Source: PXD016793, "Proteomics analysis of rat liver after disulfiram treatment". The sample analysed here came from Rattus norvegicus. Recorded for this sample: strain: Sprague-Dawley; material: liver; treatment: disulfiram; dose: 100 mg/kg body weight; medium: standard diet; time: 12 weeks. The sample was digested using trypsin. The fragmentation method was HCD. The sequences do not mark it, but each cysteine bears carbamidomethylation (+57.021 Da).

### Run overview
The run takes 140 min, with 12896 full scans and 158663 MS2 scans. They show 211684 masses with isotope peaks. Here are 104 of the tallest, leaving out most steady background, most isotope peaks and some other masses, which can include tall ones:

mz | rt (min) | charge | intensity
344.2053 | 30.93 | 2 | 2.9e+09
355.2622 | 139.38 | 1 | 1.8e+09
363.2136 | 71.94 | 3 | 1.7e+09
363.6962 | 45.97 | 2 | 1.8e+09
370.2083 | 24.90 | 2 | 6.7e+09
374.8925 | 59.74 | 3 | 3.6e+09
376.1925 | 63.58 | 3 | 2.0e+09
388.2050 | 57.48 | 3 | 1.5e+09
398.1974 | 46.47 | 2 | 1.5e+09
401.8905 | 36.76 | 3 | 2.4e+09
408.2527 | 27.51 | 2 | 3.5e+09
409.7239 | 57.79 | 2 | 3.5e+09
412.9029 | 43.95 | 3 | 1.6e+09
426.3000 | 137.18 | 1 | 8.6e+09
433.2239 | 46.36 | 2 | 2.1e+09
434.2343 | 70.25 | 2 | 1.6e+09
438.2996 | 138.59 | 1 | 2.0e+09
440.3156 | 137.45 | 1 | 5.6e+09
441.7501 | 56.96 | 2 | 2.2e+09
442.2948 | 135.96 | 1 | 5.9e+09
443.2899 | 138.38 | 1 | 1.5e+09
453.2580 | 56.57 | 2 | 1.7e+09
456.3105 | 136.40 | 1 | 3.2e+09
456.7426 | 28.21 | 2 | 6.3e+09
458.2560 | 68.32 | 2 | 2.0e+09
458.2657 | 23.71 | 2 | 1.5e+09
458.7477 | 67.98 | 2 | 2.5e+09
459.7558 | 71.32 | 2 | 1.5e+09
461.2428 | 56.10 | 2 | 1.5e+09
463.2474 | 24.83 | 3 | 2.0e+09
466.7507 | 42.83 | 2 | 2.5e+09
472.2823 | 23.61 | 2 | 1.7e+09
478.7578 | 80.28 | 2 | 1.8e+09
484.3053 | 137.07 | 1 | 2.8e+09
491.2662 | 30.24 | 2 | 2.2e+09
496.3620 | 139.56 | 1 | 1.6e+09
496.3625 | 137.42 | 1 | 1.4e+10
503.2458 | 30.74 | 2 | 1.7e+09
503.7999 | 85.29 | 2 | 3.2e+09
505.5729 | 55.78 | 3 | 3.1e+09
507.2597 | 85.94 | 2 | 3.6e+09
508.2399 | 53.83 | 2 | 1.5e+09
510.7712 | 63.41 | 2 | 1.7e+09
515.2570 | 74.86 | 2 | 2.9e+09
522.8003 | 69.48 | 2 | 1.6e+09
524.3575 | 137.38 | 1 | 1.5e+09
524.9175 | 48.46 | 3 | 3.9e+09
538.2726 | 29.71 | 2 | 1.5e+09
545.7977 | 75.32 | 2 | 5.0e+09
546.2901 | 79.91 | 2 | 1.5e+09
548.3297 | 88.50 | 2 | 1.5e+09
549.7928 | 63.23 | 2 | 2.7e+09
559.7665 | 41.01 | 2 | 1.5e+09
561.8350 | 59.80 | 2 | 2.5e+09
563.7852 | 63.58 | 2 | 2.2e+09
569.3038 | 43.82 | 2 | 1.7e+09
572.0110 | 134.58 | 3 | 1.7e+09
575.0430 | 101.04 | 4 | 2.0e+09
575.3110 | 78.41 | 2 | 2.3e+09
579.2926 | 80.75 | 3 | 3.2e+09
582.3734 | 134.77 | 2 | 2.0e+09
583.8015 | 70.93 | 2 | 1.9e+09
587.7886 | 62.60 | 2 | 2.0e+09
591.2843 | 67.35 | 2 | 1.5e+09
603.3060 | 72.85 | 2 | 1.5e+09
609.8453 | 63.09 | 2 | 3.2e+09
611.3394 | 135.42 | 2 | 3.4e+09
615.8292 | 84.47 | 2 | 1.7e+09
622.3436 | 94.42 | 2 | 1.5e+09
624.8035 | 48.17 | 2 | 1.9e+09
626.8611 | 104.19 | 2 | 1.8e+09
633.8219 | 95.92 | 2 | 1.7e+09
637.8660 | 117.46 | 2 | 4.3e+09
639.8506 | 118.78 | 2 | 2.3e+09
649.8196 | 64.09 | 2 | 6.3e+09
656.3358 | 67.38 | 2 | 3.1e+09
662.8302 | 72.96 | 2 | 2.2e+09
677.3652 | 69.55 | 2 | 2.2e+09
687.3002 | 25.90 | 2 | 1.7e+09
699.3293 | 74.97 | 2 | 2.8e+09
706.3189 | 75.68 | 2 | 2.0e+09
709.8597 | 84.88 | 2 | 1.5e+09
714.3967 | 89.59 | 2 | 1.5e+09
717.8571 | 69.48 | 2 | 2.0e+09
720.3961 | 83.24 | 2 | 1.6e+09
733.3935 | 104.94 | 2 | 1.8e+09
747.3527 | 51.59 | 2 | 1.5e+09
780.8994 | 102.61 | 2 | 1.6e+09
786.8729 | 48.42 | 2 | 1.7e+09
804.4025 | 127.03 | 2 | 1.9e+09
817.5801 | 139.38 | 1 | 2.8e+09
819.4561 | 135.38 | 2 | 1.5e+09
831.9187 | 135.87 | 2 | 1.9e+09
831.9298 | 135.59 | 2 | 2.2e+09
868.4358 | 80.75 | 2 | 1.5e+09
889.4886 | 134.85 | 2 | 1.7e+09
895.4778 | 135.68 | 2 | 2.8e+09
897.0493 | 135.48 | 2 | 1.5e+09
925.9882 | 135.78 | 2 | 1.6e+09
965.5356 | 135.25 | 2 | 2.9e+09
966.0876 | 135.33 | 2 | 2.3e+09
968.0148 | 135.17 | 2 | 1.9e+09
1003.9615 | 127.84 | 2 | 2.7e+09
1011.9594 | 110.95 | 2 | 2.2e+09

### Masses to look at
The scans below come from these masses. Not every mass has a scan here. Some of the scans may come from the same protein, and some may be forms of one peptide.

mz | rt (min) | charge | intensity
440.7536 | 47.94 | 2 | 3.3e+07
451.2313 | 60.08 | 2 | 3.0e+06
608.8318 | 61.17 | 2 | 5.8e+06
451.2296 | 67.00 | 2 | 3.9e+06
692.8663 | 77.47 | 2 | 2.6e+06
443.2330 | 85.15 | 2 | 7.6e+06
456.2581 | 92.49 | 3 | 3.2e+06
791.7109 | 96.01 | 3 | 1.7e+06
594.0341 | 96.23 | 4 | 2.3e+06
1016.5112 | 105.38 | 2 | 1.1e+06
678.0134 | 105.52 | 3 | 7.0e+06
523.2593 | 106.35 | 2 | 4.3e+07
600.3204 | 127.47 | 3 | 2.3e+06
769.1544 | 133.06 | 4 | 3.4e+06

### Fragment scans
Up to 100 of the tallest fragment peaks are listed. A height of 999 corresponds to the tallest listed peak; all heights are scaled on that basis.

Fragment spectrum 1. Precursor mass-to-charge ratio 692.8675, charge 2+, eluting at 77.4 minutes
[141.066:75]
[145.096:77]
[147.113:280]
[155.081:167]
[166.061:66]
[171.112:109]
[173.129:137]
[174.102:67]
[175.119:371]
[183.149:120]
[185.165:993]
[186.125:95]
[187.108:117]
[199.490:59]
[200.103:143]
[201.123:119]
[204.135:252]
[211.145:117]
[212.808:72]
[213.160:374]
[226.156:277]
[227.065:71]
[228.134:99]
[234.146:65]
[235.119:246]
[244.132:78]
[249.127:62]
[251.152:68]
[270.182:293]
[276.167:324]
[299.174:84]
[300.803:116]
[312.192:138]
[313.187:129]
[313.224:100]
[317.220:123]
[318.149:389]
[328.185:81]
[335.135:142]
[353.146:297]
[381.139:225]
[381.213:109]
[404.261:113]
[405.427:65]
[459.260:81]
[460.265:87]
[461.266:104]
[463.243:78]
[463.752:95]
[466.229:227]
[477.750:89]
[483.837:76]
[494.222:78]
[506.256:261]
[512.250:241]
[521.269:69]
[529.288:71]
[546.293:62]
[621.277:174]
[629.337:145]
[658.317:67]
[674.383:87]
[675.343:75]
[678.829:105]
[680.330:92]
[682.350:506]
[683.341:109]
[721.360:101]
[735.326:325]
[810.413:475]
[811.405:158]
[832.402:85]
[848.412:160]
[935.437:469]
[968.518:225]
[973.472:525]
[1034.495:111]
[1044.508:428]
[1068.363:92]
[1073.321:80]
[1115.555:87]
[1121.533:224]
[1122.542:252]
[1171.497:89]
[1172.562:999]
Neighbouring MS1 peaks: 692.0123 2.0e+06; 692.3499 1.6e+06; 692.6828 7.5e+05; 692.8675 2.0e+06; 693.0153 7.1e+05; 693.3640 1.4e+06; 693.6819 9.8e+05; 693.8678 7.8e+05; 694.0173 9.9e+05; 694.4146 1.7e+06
Peak annotations: y1 = 175.119 | y4 = 512.250 | y6 = 682.350 | y7 = 810.413 | y8 = 973.472 | y9 = 1044.508 | y10 = 1115.555 | y11 = 1172.562 | b2 = 213.160 | b3 = 270.182 | a2 = 185.165 | internal GAA = 200.103 | internal VGA = 228.134 | internal QGI = 299.174
Suggested sequence: LVGAAYQGIYSSR [confident]
Source protein: AarF domain containing kinase 5 (Adck5, G3V9I7)

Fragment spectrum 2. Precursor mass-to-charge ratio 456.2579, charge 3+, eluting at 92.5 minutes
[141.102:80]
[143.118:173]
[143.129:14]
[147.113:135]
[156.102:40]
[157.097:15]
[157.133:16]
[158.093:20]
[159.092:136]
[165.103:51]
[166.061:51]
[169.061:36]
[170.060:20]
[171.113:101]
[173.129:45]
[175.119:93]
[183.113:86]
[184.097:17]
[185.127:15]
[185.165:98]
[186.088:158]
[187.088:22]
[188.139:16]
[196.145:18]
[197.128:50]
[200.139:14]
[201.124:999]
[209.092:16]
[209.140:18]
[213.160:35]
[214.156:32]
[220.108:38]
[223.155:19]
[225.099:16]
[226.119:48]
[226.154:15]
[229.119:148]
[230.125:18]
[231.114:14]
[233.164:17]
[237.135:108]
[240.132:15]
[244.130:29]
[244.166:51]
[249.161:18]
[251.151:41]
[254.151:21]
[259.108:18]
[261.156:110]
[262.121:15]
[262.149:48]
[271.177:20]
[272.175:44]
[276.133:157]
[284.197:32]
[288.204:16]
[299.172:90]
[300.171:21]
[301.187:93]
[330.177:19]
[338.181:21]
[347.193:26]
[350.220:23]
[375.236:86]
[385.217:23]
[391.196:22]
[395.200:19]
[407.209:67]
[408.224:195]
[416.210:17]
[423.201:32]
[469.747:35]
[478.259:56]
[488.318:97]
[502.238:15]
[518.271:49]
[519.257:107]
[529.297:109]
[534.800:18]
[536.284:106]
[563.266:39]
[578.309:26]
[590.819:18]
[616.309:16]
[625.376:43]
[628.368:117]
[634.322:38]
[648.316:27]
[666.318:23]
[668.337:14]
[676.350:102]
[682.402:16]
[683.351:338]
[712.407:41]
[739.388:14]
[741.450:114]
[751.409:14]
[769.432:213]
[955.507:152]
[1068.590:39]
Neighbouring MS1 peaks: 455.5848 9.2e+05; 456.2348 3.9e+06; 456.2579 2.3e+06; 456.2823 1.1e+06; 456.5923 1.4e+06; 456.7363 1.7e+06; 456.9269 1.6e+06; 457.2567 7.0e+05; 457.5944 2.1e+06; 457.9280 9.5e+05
Peak annotations: y1 = 175.119 | y2 = 262.149 | y3 = 375.236 | y4 = 488.318 | y5 = 625.376 | y6 = 712.407 | y7 = 769.432 | y7^2 = 385.217 | y8 = 955.507 | y8^2 = 478.259 | y9 = 1068.590 | y9^2 = 534.800 | b2 = 171.113 | b3 = 299.172 | y1-NH3 = 158.093 | y7-H2O = 751.409 | y8-NH3^2 = 469.747 | a2 = 143.118 | a3 = 271.177 | internal SHL = 338.181 | internal GSHL = 395.200 | imm(W) = 159.092
Suggested sequence: LGQLWGSHLISR [confident]
Source protein: AarF domain containing kinase 5 (Adck5, G3V9I7)
Further peaks fit a co-eluting peptide: GLLVLDGPK/2 at m/z 456.28, with y1 = 147.113 | y2 = 244.166 | b3 = 284.197 | y3 = 301.187 | y4 = 416.210 | y5 = 529.297 | y6 = 628.368 | y7 = 741.450

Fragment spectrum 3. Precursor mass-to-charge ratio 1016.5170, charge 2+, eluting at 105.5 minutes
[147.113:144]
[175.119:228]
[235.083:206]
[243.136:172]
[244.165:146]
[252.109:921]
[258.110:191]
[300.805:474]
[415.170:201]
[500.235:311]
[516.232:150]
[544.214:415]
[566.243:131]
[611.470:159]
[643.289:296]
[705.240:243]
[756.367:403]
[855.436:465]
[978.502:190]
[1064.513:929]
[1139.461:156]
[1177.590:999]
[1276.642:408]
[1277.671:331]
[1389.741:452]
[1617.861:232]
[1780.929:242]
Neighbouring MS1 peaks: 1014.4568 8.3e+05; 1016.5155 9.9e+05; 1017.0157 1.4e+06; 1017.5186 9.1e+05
Peak annotations: y1 = 175.119 | y12 = 1064.513 | y13 = 1177.590 | y15 = 1389.741 | y17 = 1617.861 | y18 = 1780.929 | b2 = 252.109 | b3 = 415.170 | b4 = 544.214 | b5 = 643.289 | b6 = 756.367 | b7 = 855.436 | b2-NH3 = 235.083
Suggested sequence: NHYEVLVLGGGSGGITMATR [fairly confident]
Source protein: Sulfide:quinone oxidoreductase, mitochondrial (Sqor, A0A9K3Y7D1)

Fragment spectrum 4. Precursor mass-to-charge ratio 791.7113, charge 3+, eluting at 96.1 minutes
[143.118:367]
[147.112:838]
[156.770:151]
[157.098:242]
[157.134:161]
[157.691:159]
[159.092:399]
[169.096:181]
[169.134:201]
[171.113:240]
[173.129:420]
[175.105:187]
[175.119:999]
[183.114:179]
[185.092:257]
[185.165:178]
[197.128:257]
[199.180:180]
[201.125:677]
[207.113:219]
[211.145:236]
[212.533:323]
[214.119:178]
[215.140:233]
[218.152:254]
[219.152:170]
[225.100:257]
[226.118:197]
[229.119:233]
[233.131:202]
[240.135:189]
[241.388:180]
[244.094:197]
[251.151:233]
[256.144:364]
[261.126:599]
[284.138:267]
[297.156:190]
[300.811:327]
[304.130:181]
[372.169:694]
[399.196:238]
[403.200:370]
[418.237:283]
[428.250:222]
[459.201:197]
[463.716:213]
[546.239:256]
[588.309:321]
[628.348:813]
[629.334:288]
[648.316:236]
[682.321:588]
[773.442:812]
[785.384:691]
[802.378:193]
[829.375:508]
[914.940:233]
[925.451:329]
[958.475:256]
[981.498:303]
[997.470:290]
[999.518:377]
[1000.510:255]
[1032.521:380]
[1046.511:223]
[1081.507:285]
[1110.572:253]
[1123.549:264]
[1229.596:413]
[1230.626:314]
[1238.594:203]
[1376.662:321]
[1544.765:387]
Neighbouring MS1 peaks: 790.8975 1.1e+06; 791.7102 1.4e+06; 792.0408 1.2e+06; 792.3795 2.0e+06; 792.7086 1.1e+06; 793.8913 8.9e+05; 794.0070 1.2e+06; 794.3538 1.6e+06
Peak annotations: y1 = 147.112 | y2 = 218.152 | y6 = 648.316 | y7 = 785.384 | y9 = 999.518 | y11 = 1229.596 | y12 = 1376.662 | y14 = 1544.765 | b3 = 372.169 | b4 = 459.201 | b5 = 546.239 | b7 = 829.375 | b8^2 = 463.716 | b9 = 997.470 | y2-NH3 = 201.125 | y9-H2O = 981.498 | y10-H2O = 1110.572 | a2 = 207.113 | imm(W) = 159.092
Suggested sequence: YAHSSPWPAFTETIHEDSVAK [confident]
Source protein: Methionine-R-sulfoxide reductase B1 (Msrb1, Q52KJ8)

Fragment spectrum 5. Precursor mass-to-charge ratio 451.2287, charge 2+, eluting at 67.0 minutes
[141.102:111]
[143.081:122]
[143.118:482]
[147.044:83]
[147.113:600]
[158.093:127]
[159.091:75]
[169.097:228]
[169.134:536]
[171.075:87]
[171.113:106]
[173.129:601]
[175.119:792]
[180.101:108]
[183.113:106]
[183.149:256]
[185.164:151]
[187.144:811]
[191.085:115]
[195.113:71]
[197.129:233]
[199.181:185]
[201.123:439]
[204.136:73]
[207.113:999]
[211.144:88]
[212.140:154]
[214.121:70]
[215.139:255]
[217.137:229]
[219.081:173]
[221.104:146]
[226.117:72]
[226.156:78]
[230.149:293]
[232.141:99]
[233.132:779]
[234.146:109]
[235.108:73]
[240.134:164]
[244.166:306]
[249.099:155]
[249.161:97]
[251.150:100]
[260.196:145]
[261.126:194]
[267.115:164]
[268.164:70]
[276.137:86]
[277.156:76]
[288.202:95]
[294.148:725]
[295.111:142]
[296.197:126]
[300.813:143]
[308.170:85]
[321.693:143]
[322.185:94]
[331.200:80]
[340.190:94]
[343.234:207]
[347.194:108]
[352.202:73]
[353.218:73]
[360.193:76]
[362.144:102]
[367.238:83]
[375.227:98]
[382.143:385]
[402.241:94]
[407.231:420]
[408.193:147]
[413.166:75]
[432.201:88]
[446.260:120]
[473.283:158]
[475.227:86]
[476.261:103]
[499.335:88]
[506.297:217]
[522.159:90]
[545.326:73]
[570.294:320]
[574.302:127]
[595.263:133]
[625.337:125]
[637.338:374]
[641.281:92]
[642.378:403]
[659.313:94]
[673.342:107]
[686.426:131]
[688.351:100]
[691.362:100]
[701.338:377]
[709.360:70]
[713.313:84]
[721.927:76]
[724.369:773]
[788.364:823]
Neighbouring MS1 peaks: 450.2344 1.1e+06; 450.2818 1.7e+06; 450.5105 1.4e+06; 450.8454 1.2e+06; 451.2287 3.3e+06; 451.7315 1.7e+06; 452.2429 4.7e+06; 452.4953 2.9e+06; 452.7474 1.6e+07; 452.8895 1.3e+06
Peak annotations: y1 = 147.113 | y2 = 294.148 | y3 = 407.231 | y4 = 570.294 | y5 = 701.338 | y6 = 788.364 | b2 = 201.123 | y2-CH4SO = 230.149 | y2-H2O = 276.137 | y3-CH4SO = 343.234 | y4-CH4SO = 506.297 | y5-CH4SO = 637.338 | y6-CH4SO = 724.369 | b2-H2O = 183.113 | a2 = 173.129 | internal SMY = 382.143 | internal MYL = 408.193
Suggested sequence: ISMYLM(ox)K [confident]
Source protein: Sulfide:quinone oxidoreductase, mitochondrial (Sqor, A0A9K3Y7D1)

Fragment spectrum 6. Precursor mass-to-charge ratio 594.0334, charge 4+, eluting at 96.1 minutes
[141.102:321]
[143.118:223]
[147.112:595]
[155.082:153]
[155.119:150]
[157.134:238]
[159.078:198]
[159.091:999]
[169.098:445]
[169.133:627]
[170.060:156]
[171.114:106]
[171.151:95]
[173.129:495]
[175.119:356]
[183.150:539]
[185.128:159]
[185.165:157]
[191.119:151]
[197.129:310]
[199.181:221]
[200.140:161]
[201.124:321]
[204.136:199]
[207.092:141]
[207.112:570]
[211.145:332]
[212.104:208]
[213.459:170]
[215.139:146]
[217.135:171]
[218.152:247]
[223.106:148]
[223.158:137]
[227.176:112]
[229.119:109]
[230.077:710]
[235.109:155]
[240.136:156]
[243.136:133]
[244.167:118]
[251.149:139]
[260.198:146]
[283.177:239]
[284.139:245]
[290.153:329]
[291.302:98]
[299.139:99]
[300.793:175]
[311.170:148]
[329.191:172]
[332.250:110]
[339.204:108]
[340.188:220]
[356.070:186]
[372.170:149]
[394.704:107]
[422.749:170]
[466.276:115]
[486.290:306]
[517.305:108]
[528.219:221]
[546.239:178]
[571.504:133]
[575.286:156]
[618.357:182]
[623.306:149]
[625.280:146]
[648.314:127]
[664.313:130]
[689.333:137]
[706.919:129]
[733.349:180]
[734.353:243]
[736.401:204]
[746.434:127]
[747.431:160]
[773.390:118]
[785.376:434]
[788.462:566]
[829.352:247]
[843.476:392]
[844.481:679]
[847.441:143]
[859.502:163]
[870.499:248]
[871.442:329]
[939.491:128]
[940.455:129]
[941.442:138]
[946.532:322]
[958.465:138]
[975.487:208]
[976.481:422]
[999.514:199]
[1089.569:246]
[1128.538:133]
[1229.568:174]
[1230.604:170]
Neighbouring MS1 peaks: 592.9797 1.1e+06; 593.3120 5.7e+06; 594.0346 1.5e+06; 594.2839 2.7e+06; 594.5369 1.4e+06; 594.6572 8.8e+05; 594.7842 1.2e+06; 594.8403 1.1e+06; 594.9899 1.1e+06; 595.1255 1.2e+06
Same neutral mass as scan 4, in a different charge state and at about the same time. Recurring here: that scan's b3, b5, y1, y2, y6, y7 and y9.
Peak annotations: y1 = 147.112 | y2 = 218.152 | y6 = 648.314 | y7 = 785.376 | y9 = 999.514 | y10 = 1128.538 | b2 = 235.109 | b3 = 372.170 | b5 = 546.239 | b7 = 829.352 | y2-H2O = 200.140 | y2-NH3 = 201.124 | b5-H2O = 528.219 | b6-H2O = 625.280 | a2 = 207.112 | imm(W) = 159.091
Suggested sequence: YAHSSPWPAFTETIHEDSVAK [confident]
Source protein: Methionine-R-sulfoxide reductase B1 (Msrb1, Q52KJ8)

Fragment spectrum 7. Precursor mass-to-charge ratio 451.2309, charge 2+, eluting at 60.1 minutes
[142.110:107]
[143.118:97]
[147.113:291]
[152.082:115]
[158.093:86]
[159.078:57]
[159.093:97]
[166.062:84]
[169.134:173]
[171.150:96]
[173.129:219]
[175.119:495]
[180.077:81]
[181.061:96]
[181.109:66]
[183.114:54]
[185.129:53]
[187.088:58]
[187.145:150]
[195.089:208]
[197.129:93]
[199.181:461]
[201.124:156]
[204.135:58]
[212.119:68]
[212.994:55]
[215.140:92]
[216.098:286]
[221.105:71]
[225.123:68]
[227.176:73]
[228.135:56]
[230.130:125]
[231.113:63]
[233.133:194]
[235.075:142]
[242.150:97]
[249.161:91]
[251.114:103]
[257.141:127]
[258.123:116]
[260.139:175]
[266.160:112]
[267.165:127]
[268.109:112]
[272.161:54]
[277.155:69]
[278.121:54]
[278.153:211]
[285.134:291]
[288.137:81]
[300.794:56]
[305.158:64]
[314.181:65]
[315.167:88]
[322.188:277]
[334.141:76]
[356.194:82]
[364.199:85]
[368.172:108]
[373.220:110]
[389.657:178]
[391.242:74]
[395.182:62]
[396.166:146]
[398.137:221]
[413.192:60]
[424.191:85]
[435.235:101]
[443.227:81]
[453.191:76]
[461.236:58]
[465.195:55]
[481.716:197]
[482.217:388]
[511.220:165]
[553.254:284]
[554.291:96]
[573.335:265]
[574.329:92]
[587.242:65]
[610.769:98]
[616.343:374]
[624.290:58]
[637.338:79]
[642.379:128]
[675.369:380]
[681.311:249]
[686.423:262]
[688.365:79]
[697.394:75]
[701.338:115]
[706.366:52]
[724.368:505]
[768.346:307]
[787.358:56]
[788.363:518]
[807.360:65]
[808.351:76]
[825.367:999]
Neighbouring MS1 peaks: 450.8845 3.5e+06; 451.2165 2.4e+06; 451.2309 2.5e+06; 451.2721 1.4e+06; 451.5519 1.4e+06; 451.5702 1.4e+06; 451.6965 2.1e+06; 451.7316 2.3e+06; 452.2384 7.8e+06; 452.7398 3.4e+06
The same precursor as scan 5, but 7 min earlier. A modification may sit on another residue here, which would move the fragments between the two sites. The peaks in common include that scan's b2, y1, y5 and y6.
Peak annotations: y1 = 147.113 | y2 = 278.153 | y3 = 391.242 | y4 = 554.291 | y5 = 701.338 | y6 = 788.363 | b2 = 201.124 | b4 = 511.220 | y5-CH4SO = 637.338 | y6-CH4SO = 724.368 | b2-H2O = 183.114 | a2 = 173.129
Suggested sequence: ISM(ox)YLMK [fairly confident]
Source protein: Sulfide:quinone oxidoreductase, mitochondrial (Sqor, A0A9K3Y7D1)
Further peaks fit a co-eluting peptide: IQFHGSGAACFR/3 at m/z 450.88, with y1 = 175.119 | b2 = 242.150 | y2 = 322.188 | y3 = 482.217 | y4 = 553.254 | y5 = 624.290 | y6 = 681.311 | y7 = 768.346 | y8 = 825.367

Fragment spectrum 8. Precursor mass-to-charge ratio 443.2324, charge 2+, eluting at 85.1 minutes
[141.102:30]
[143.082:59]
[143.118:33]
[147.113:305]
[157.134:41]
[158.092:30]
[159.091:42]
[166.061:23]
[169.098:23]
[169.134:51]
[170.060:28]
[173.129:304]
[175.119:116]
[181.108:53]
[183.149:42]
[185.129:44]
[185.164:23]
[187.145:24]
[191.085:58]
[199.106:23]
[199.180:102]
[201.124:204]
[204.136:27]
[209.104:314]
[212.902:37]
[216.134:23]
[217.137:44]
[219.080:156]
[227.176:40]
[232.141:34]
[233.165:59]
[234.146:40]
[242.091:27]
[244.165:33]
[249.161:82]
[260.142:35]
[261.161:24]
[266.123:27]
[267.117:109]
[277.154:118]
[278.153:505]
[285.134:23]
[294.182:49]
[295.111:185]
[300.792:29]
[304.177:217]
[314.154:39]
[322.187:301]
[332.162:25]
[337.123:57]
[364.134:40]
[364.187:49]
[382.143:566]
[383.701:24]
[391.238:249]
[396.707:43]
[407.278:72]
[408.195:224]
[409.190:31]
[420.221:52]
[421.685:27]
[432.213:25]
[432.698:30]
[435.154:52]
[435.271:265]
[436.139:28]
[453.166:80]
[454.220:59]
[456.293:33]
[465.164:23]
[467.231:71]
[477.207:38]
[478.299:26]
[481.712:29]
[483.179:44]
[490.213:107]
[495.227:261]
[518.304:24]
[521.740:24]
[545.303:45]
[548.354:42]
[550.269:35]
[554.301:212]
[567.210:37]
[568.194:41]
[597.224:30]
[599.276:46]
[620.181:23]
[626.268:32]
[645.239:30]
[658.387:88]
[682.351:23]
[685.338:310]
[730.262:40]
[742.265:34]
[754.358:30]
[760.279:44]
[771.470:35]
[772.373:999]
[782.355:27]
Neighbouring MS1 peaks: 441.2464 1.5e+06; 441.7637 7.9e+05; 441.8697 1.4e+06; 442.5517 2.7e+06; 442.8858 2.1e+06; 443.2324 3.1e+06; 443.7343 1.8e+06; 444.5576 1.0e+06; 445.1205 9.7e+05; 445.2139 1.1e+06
Relative to scan 5, the neutral mass is about 15.99 Da lighter. Shared peaks include scan 5's b2 and y1. Moved by the same mass: that scan's y2 to 278.153, y3 to 391.238, y4 to 554.301, y5 to 685.338, y6 to 772.373.
Peak annotations: y1 = 147.113 | y2 = 278.153 | y3 = 391.238 | y4 = 554.301 | y5 = 685.338 | y6 = 772.373 | b2 = 201.124 | b3 = 332.162 | b4 = 495.227 | y2-H2O = 260.142 | y6-H2O = 754.358 | b3-H2O = 314.154 | a2 = 173.129 | a4 = 467.231 | internal SMY-H2O = 364.134 | internal SMY = 382.143 | internal MYL = 408.195
Suggested sequence: ISMYLMK [confident]
Source protein: Sulfide:quinone oxidoreductase, mitochondrial (Sqor, A0A9K3Y7D1)

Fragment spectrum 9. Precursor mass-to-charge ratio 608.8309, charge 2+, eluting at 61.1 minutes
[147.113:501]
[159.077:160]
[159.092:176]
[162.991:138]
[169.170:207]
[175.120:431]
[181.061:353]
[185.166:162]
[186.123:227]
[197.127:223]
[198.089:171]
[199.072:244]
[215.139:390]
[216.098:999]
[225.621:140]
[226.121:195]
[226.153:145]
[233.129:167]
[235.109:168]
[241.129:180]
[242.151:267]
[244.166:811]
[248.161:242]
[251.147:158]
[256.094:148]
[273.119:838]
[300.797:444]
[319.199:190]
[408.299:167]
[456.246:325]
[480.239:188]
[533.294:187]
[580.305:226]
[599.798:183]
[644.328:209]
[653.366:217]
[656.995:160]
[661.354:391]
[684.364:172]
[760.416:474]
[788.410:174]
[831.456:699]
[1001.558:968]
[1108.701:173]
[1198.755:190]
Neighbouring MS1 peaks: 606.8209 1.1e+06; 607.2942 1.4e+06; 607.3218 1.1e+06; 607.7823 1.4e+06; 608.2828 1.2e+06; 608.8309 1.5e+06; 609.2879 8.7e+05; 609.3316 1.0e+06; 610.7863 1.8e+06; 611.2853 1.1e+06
Peak annotations: y1 = 147.113 | y2 = 248.161 | y3 = 319.199 | y5 = 533.294 | y6 = 661.354 | y7 = 760.416 | y8 = 831.456 | y10 = 1001.558 | b2 = 216.098 | b3 = 273.119 | b7 = 684.364 | y6-NH3 = 644.328 | b2-H2O = 198.089 | b2-NH3 = 199.072 | b3-NH3 = 256.094 | internal GLA = 242.151
Suggested sequence: SQGLAVQDVATK [confident]
Source protein: AarF domain containing kinase 5 (Adck5, G3V9I7)

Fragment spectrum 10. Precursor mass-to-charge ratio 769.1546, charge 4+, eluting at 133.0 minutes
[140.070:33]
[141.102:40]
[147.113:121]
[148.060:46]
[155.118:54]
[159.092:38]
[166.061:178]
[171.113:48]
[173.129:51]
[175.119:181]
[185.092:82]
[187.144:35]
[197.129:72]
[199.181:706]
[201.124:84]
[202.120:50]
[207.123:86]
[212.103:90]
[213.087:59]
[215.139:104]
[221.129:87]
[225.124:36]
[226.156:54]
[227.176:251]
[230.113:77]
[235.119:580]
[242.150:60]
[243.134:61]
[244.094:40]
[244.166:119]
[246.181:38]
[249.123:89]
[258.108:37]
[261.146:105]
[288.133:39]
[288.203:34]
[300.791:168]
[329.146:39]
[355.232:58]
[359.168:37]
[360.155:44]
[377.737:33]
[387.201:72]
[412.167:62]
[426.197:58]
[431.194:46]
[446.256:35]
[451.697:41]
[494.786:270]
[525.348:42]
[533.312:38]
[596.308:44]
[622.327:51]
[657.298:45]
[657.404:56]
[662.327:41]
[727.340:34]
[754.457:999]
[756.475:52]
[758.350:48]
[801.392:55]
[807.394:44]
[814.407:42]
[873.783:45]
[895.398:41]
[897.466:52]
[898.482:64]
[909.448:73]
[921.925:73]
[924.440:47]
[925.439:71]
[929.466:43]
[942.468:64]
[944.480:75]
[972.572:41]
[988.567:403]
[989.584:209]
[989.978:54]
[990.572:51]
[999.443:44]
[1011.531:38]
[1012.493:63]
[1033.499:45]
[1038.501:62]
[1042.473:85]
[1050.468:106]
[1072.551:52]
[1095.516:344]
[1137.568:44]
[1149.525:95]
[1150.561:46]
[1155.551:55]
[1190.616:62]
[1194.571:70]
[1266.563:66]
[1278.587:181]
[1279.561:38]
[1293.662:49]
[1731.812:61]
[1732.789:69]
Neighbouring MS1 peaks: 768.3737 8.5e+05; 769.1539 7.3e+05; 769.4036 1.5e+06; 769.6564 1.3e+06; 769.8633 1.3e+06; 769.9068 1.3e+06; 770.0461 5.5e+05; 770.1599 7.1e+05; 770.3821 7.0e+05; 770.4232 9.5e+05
Peak annotations: y1 = 175.119 | y6 = 657.404 | y7 = 754.457 | y7^2 = 377.737 | y8^2 = 446.256 | y9 = 988.567 | y9^2 = 494.786 | y11 = 1190.616 | b2 = 227.176 | b3 = 355.232 | y15-NH3^2 = 814.407 | a2 = 199.181 | internal AEQ = 329.146
Suggested sequence: LIQTFAEQIFHTGFIHSDPHPGNVLVR [fairly confident]
Source protein: AarF domain containing kinase 5 (Adck5, G3V9I7)

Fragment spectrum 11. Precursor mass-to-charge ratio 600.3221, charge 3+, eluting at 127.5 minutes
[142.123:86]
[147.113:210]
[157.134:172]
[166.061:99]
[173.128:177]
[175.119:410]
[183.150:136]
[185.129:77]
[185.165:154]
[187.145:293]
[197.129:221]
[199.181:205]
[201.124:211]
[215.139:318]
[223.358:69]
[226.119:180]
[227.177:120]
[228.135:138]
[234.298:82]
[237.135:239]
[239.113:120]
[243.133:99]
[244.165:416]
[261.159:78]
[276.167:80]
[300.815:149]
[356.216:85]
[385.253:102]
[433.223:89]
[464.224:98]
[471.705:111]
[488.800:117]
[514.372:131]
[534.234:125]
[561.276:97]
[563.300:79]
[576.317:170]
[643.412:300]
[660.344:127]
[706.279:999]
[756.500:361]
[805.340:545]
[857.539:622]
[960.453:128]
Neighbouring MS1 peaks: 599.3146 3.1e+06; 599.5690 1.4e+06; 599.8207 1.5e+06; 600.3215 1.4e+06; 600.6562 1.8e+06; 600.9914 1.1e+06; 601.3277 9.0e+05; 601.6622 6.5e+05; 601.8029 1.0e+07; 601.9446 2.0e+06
Peak annotations: y1 = 175.119 | y4 = 514.372 | y5 = 643.412 | y6 = 756.500 | y7 = 857.539 | b4 = 534.234 | b6 = 706.279 | b7 = 805.340 | b8^2 = 471.705 | y8-H2O^2 = 488.800 | internal TL-CO = 187.145 | internal TL-H2O = 197.129 | internal LL-CO = 199.181 | internal TL = 215.139 | internal LL = 227.177 | internal VH = 237.135 | internal HT = 239.113 | internal LE = 243.133 | internal LEL = 356.216
Suggested sequence: DRFDGDVHTLELLLR [confident]
Source protein: AarF domain containing kinase 5 (Adck5, G3V9I7)

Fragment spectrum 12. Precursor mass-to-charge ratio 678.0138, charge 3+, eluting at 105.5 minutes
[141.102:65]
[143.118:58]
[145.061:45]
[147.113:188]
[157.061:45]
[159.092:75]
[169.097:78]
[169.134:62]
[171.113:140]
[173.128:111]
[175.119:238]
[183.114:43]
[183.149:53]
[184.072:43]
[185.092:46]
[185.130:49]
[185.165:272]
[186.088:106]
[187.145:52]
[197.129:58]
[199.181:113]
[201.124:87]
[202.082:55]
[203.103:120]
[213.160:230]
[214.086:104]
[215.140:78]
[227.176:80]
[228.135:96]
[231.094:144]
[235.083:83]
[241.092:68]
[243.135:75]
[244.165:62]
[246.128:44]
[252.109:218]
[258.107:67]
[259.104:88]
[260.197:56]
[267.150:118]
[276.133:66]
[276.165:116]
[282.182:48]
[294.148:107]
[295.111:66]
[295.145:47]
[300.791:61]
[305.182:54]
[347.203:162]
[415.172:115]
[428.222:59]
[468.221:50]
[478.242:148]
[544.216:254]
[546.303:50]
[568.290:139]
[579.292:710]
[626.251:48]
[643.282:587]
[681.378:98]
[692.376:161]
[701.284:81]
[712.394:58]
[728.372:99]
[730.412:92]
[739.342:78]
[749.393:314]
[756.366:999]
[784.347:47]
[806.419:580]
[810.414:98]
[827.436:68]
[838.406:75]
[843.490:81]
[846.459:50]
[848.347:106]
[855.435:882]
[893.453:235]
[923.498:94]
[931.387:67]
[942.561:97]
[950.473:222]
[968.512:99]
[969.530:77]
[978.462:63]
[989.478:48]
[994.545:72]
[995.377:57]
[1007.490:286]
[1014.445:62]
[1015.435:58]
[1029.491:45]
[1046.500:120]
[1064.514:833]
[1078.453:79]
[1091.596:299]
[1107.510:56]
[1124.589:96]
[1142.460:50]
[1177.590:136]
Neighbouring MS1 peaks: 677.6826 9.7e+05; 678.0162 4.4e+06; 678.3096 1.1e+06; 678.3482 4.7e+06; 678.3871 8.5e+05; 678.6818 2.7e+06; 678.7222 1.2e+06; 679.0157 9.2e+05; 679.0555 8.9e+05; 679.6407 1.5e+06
The same neutral mass as scan 3, at another charge and at about the same time. Recurring here: that scan's b3, b4, b5, b6, b7, y1, y12 and y13.
Peak annotations: y1 = 175.119 | y2 = 276.165 | y3 = 347.203 | y4 = 478.242 | y5 = 579.292 | y6 = 692.376 | y7 = 749.393 | y8 = 806.419 | y9 = 893.453 | y10 = 950.473 | y11 = 1007.490 | y12 = 1064.514 | y13 = 1177.590 | b2 = 252.109 | b3 = 415.172 | b4 = 544.216 | b5 = 643.282 | b6 = 756.366 | b7 = 855.435 | b7^2 = 428.222 | b8 = 968.512 | y11-H2O = 989.478 | y12-H2O = 1046.500 | b2-NH3 = 235.083 | b5-NH3 = 626.251 | b6-NH3 = 739.342 | b7-NH3 = 838.406 | a6 = 728.372 | a7 = 827.436 | internal LG-CO = 143.118 | internal GS = 145.061 | internal LG = 171.113 | internal GGS-H2O = 184.072 | internal VL-CO = 185.165 | internal IT-CO = 187.145 | internal IT-H2O = 197.129 | internal GGS = 202.082 | internal VL = 213.160 | internal IT = 215.140 | internal LGG = 228.135 | internal GGGS = 259.104
Suggested sequence: NHYEVLVLGGGSGGITMATR [confident]
Source protein: Sulfide:quinone oxidoreductase, mitochondrial (Sqor, A0A9K3Y7D1)

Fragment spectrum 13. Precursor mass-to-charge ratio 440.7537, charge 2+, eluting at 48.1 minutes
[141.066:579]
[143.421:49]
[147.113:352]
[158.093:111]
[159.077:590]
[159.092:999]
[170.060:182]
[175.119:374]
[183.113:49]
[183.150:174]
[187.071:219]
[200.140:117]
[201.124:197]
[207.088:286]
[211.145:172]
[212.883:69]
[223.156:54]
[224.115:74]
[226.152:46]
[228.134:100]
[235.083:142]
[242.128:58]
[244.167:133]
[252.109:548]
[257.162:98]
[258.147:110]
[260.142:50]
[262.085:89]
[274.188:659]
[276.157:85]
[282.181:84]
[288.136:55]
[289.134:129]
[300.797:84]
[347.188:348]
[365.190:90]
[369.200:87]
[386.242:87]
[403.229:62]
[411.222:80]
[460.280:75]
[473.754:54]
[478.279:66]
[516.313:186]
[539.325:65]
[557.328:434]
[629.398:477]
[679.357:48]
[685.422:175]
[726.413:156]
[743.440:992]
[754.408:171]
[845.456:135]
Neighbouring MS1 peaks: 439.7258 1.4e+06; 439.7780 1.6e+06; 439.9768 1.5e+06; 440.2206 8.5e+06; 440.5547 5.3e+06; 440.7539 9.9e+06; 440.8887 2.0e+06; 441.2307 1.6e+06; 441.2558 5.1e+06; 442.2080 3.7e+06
Peak annotations: y1 = 175.119 | y2 = 274.188 | y3 = 403.229 | y4 = 516.313 | y5 = 629.398 | y6 = 743.440 | b2 = 252.109 | b3 = 365.190 | b4 = 478.279 | y1-NH3 = 158.093 | y2-NH3 = 257.162 | y6-NH3 = 726.413 | b2-NH3 = 235.083 | a2 = 224.115 | internal NL-CO = 200.140 | internal NL = 228.134
Suggested sequence: HNLIEVR [confident]
Source protein: Sulfide:quinone oxidoreductase, mitochondrial (Sqor, A0A9K3Y7D1)

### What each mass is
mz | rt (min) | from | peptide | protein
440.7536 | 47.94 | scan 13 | HNLIEVR | Sqor
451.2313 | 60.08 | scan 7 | ISM(ox)YLMK | Sqor
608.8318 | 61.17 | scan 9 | SQGLAVQDVATK | Adck5
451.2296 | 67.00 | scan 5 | ISMYLM(ox)K | Sqor
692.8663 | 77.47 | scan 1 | LVGAAYQGIYSSR | Adck5
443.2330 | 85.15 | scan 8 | ISMYLMK | Sqor
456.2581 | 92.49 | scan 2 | LGQLWGSHLISR | Adck5
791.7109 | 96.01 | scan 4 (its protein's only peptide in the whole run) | YAHSSPWPAFTETIHEDSVAK | Msrb1 (rests on one peptide)
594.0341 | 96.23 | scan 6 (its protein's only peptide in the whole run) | YAHSSPWPAFTETIHEDSVAK | Msrb1 (rests on one peptide)
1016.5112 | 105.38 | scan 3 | NHYEVLVLGGGSGGITMATR | Sqor
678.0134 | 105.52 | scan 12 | NHYEVLVLGGGSGGITMATR | Sqor
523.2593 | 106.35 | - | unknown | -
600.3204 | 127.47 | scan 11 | DRFDGDVHTLELLLR | Adck5
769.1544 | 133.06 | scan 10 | LIQTFAEQIFHTGFIHSDPHPGNVLVR | Adck5

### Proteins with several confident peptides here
- Scans 1, 2, 9, 10 and 11: 5 peptides of AarF domain containing kinase 5 (Adck5, G3V9I7). These scans cover residues 303-317, 398-436, 505-516 and 582-594 of its 649 residues.
- Scans 3, 5, 7, 8, 12 and 13: 3 peptides of Sulfide:quinone oxidoreductase, mitochondrial (Sqor, A0A9K3Y7D1). These scans cover residues 42-61, 261-267 and 412-418 of its 450 residues.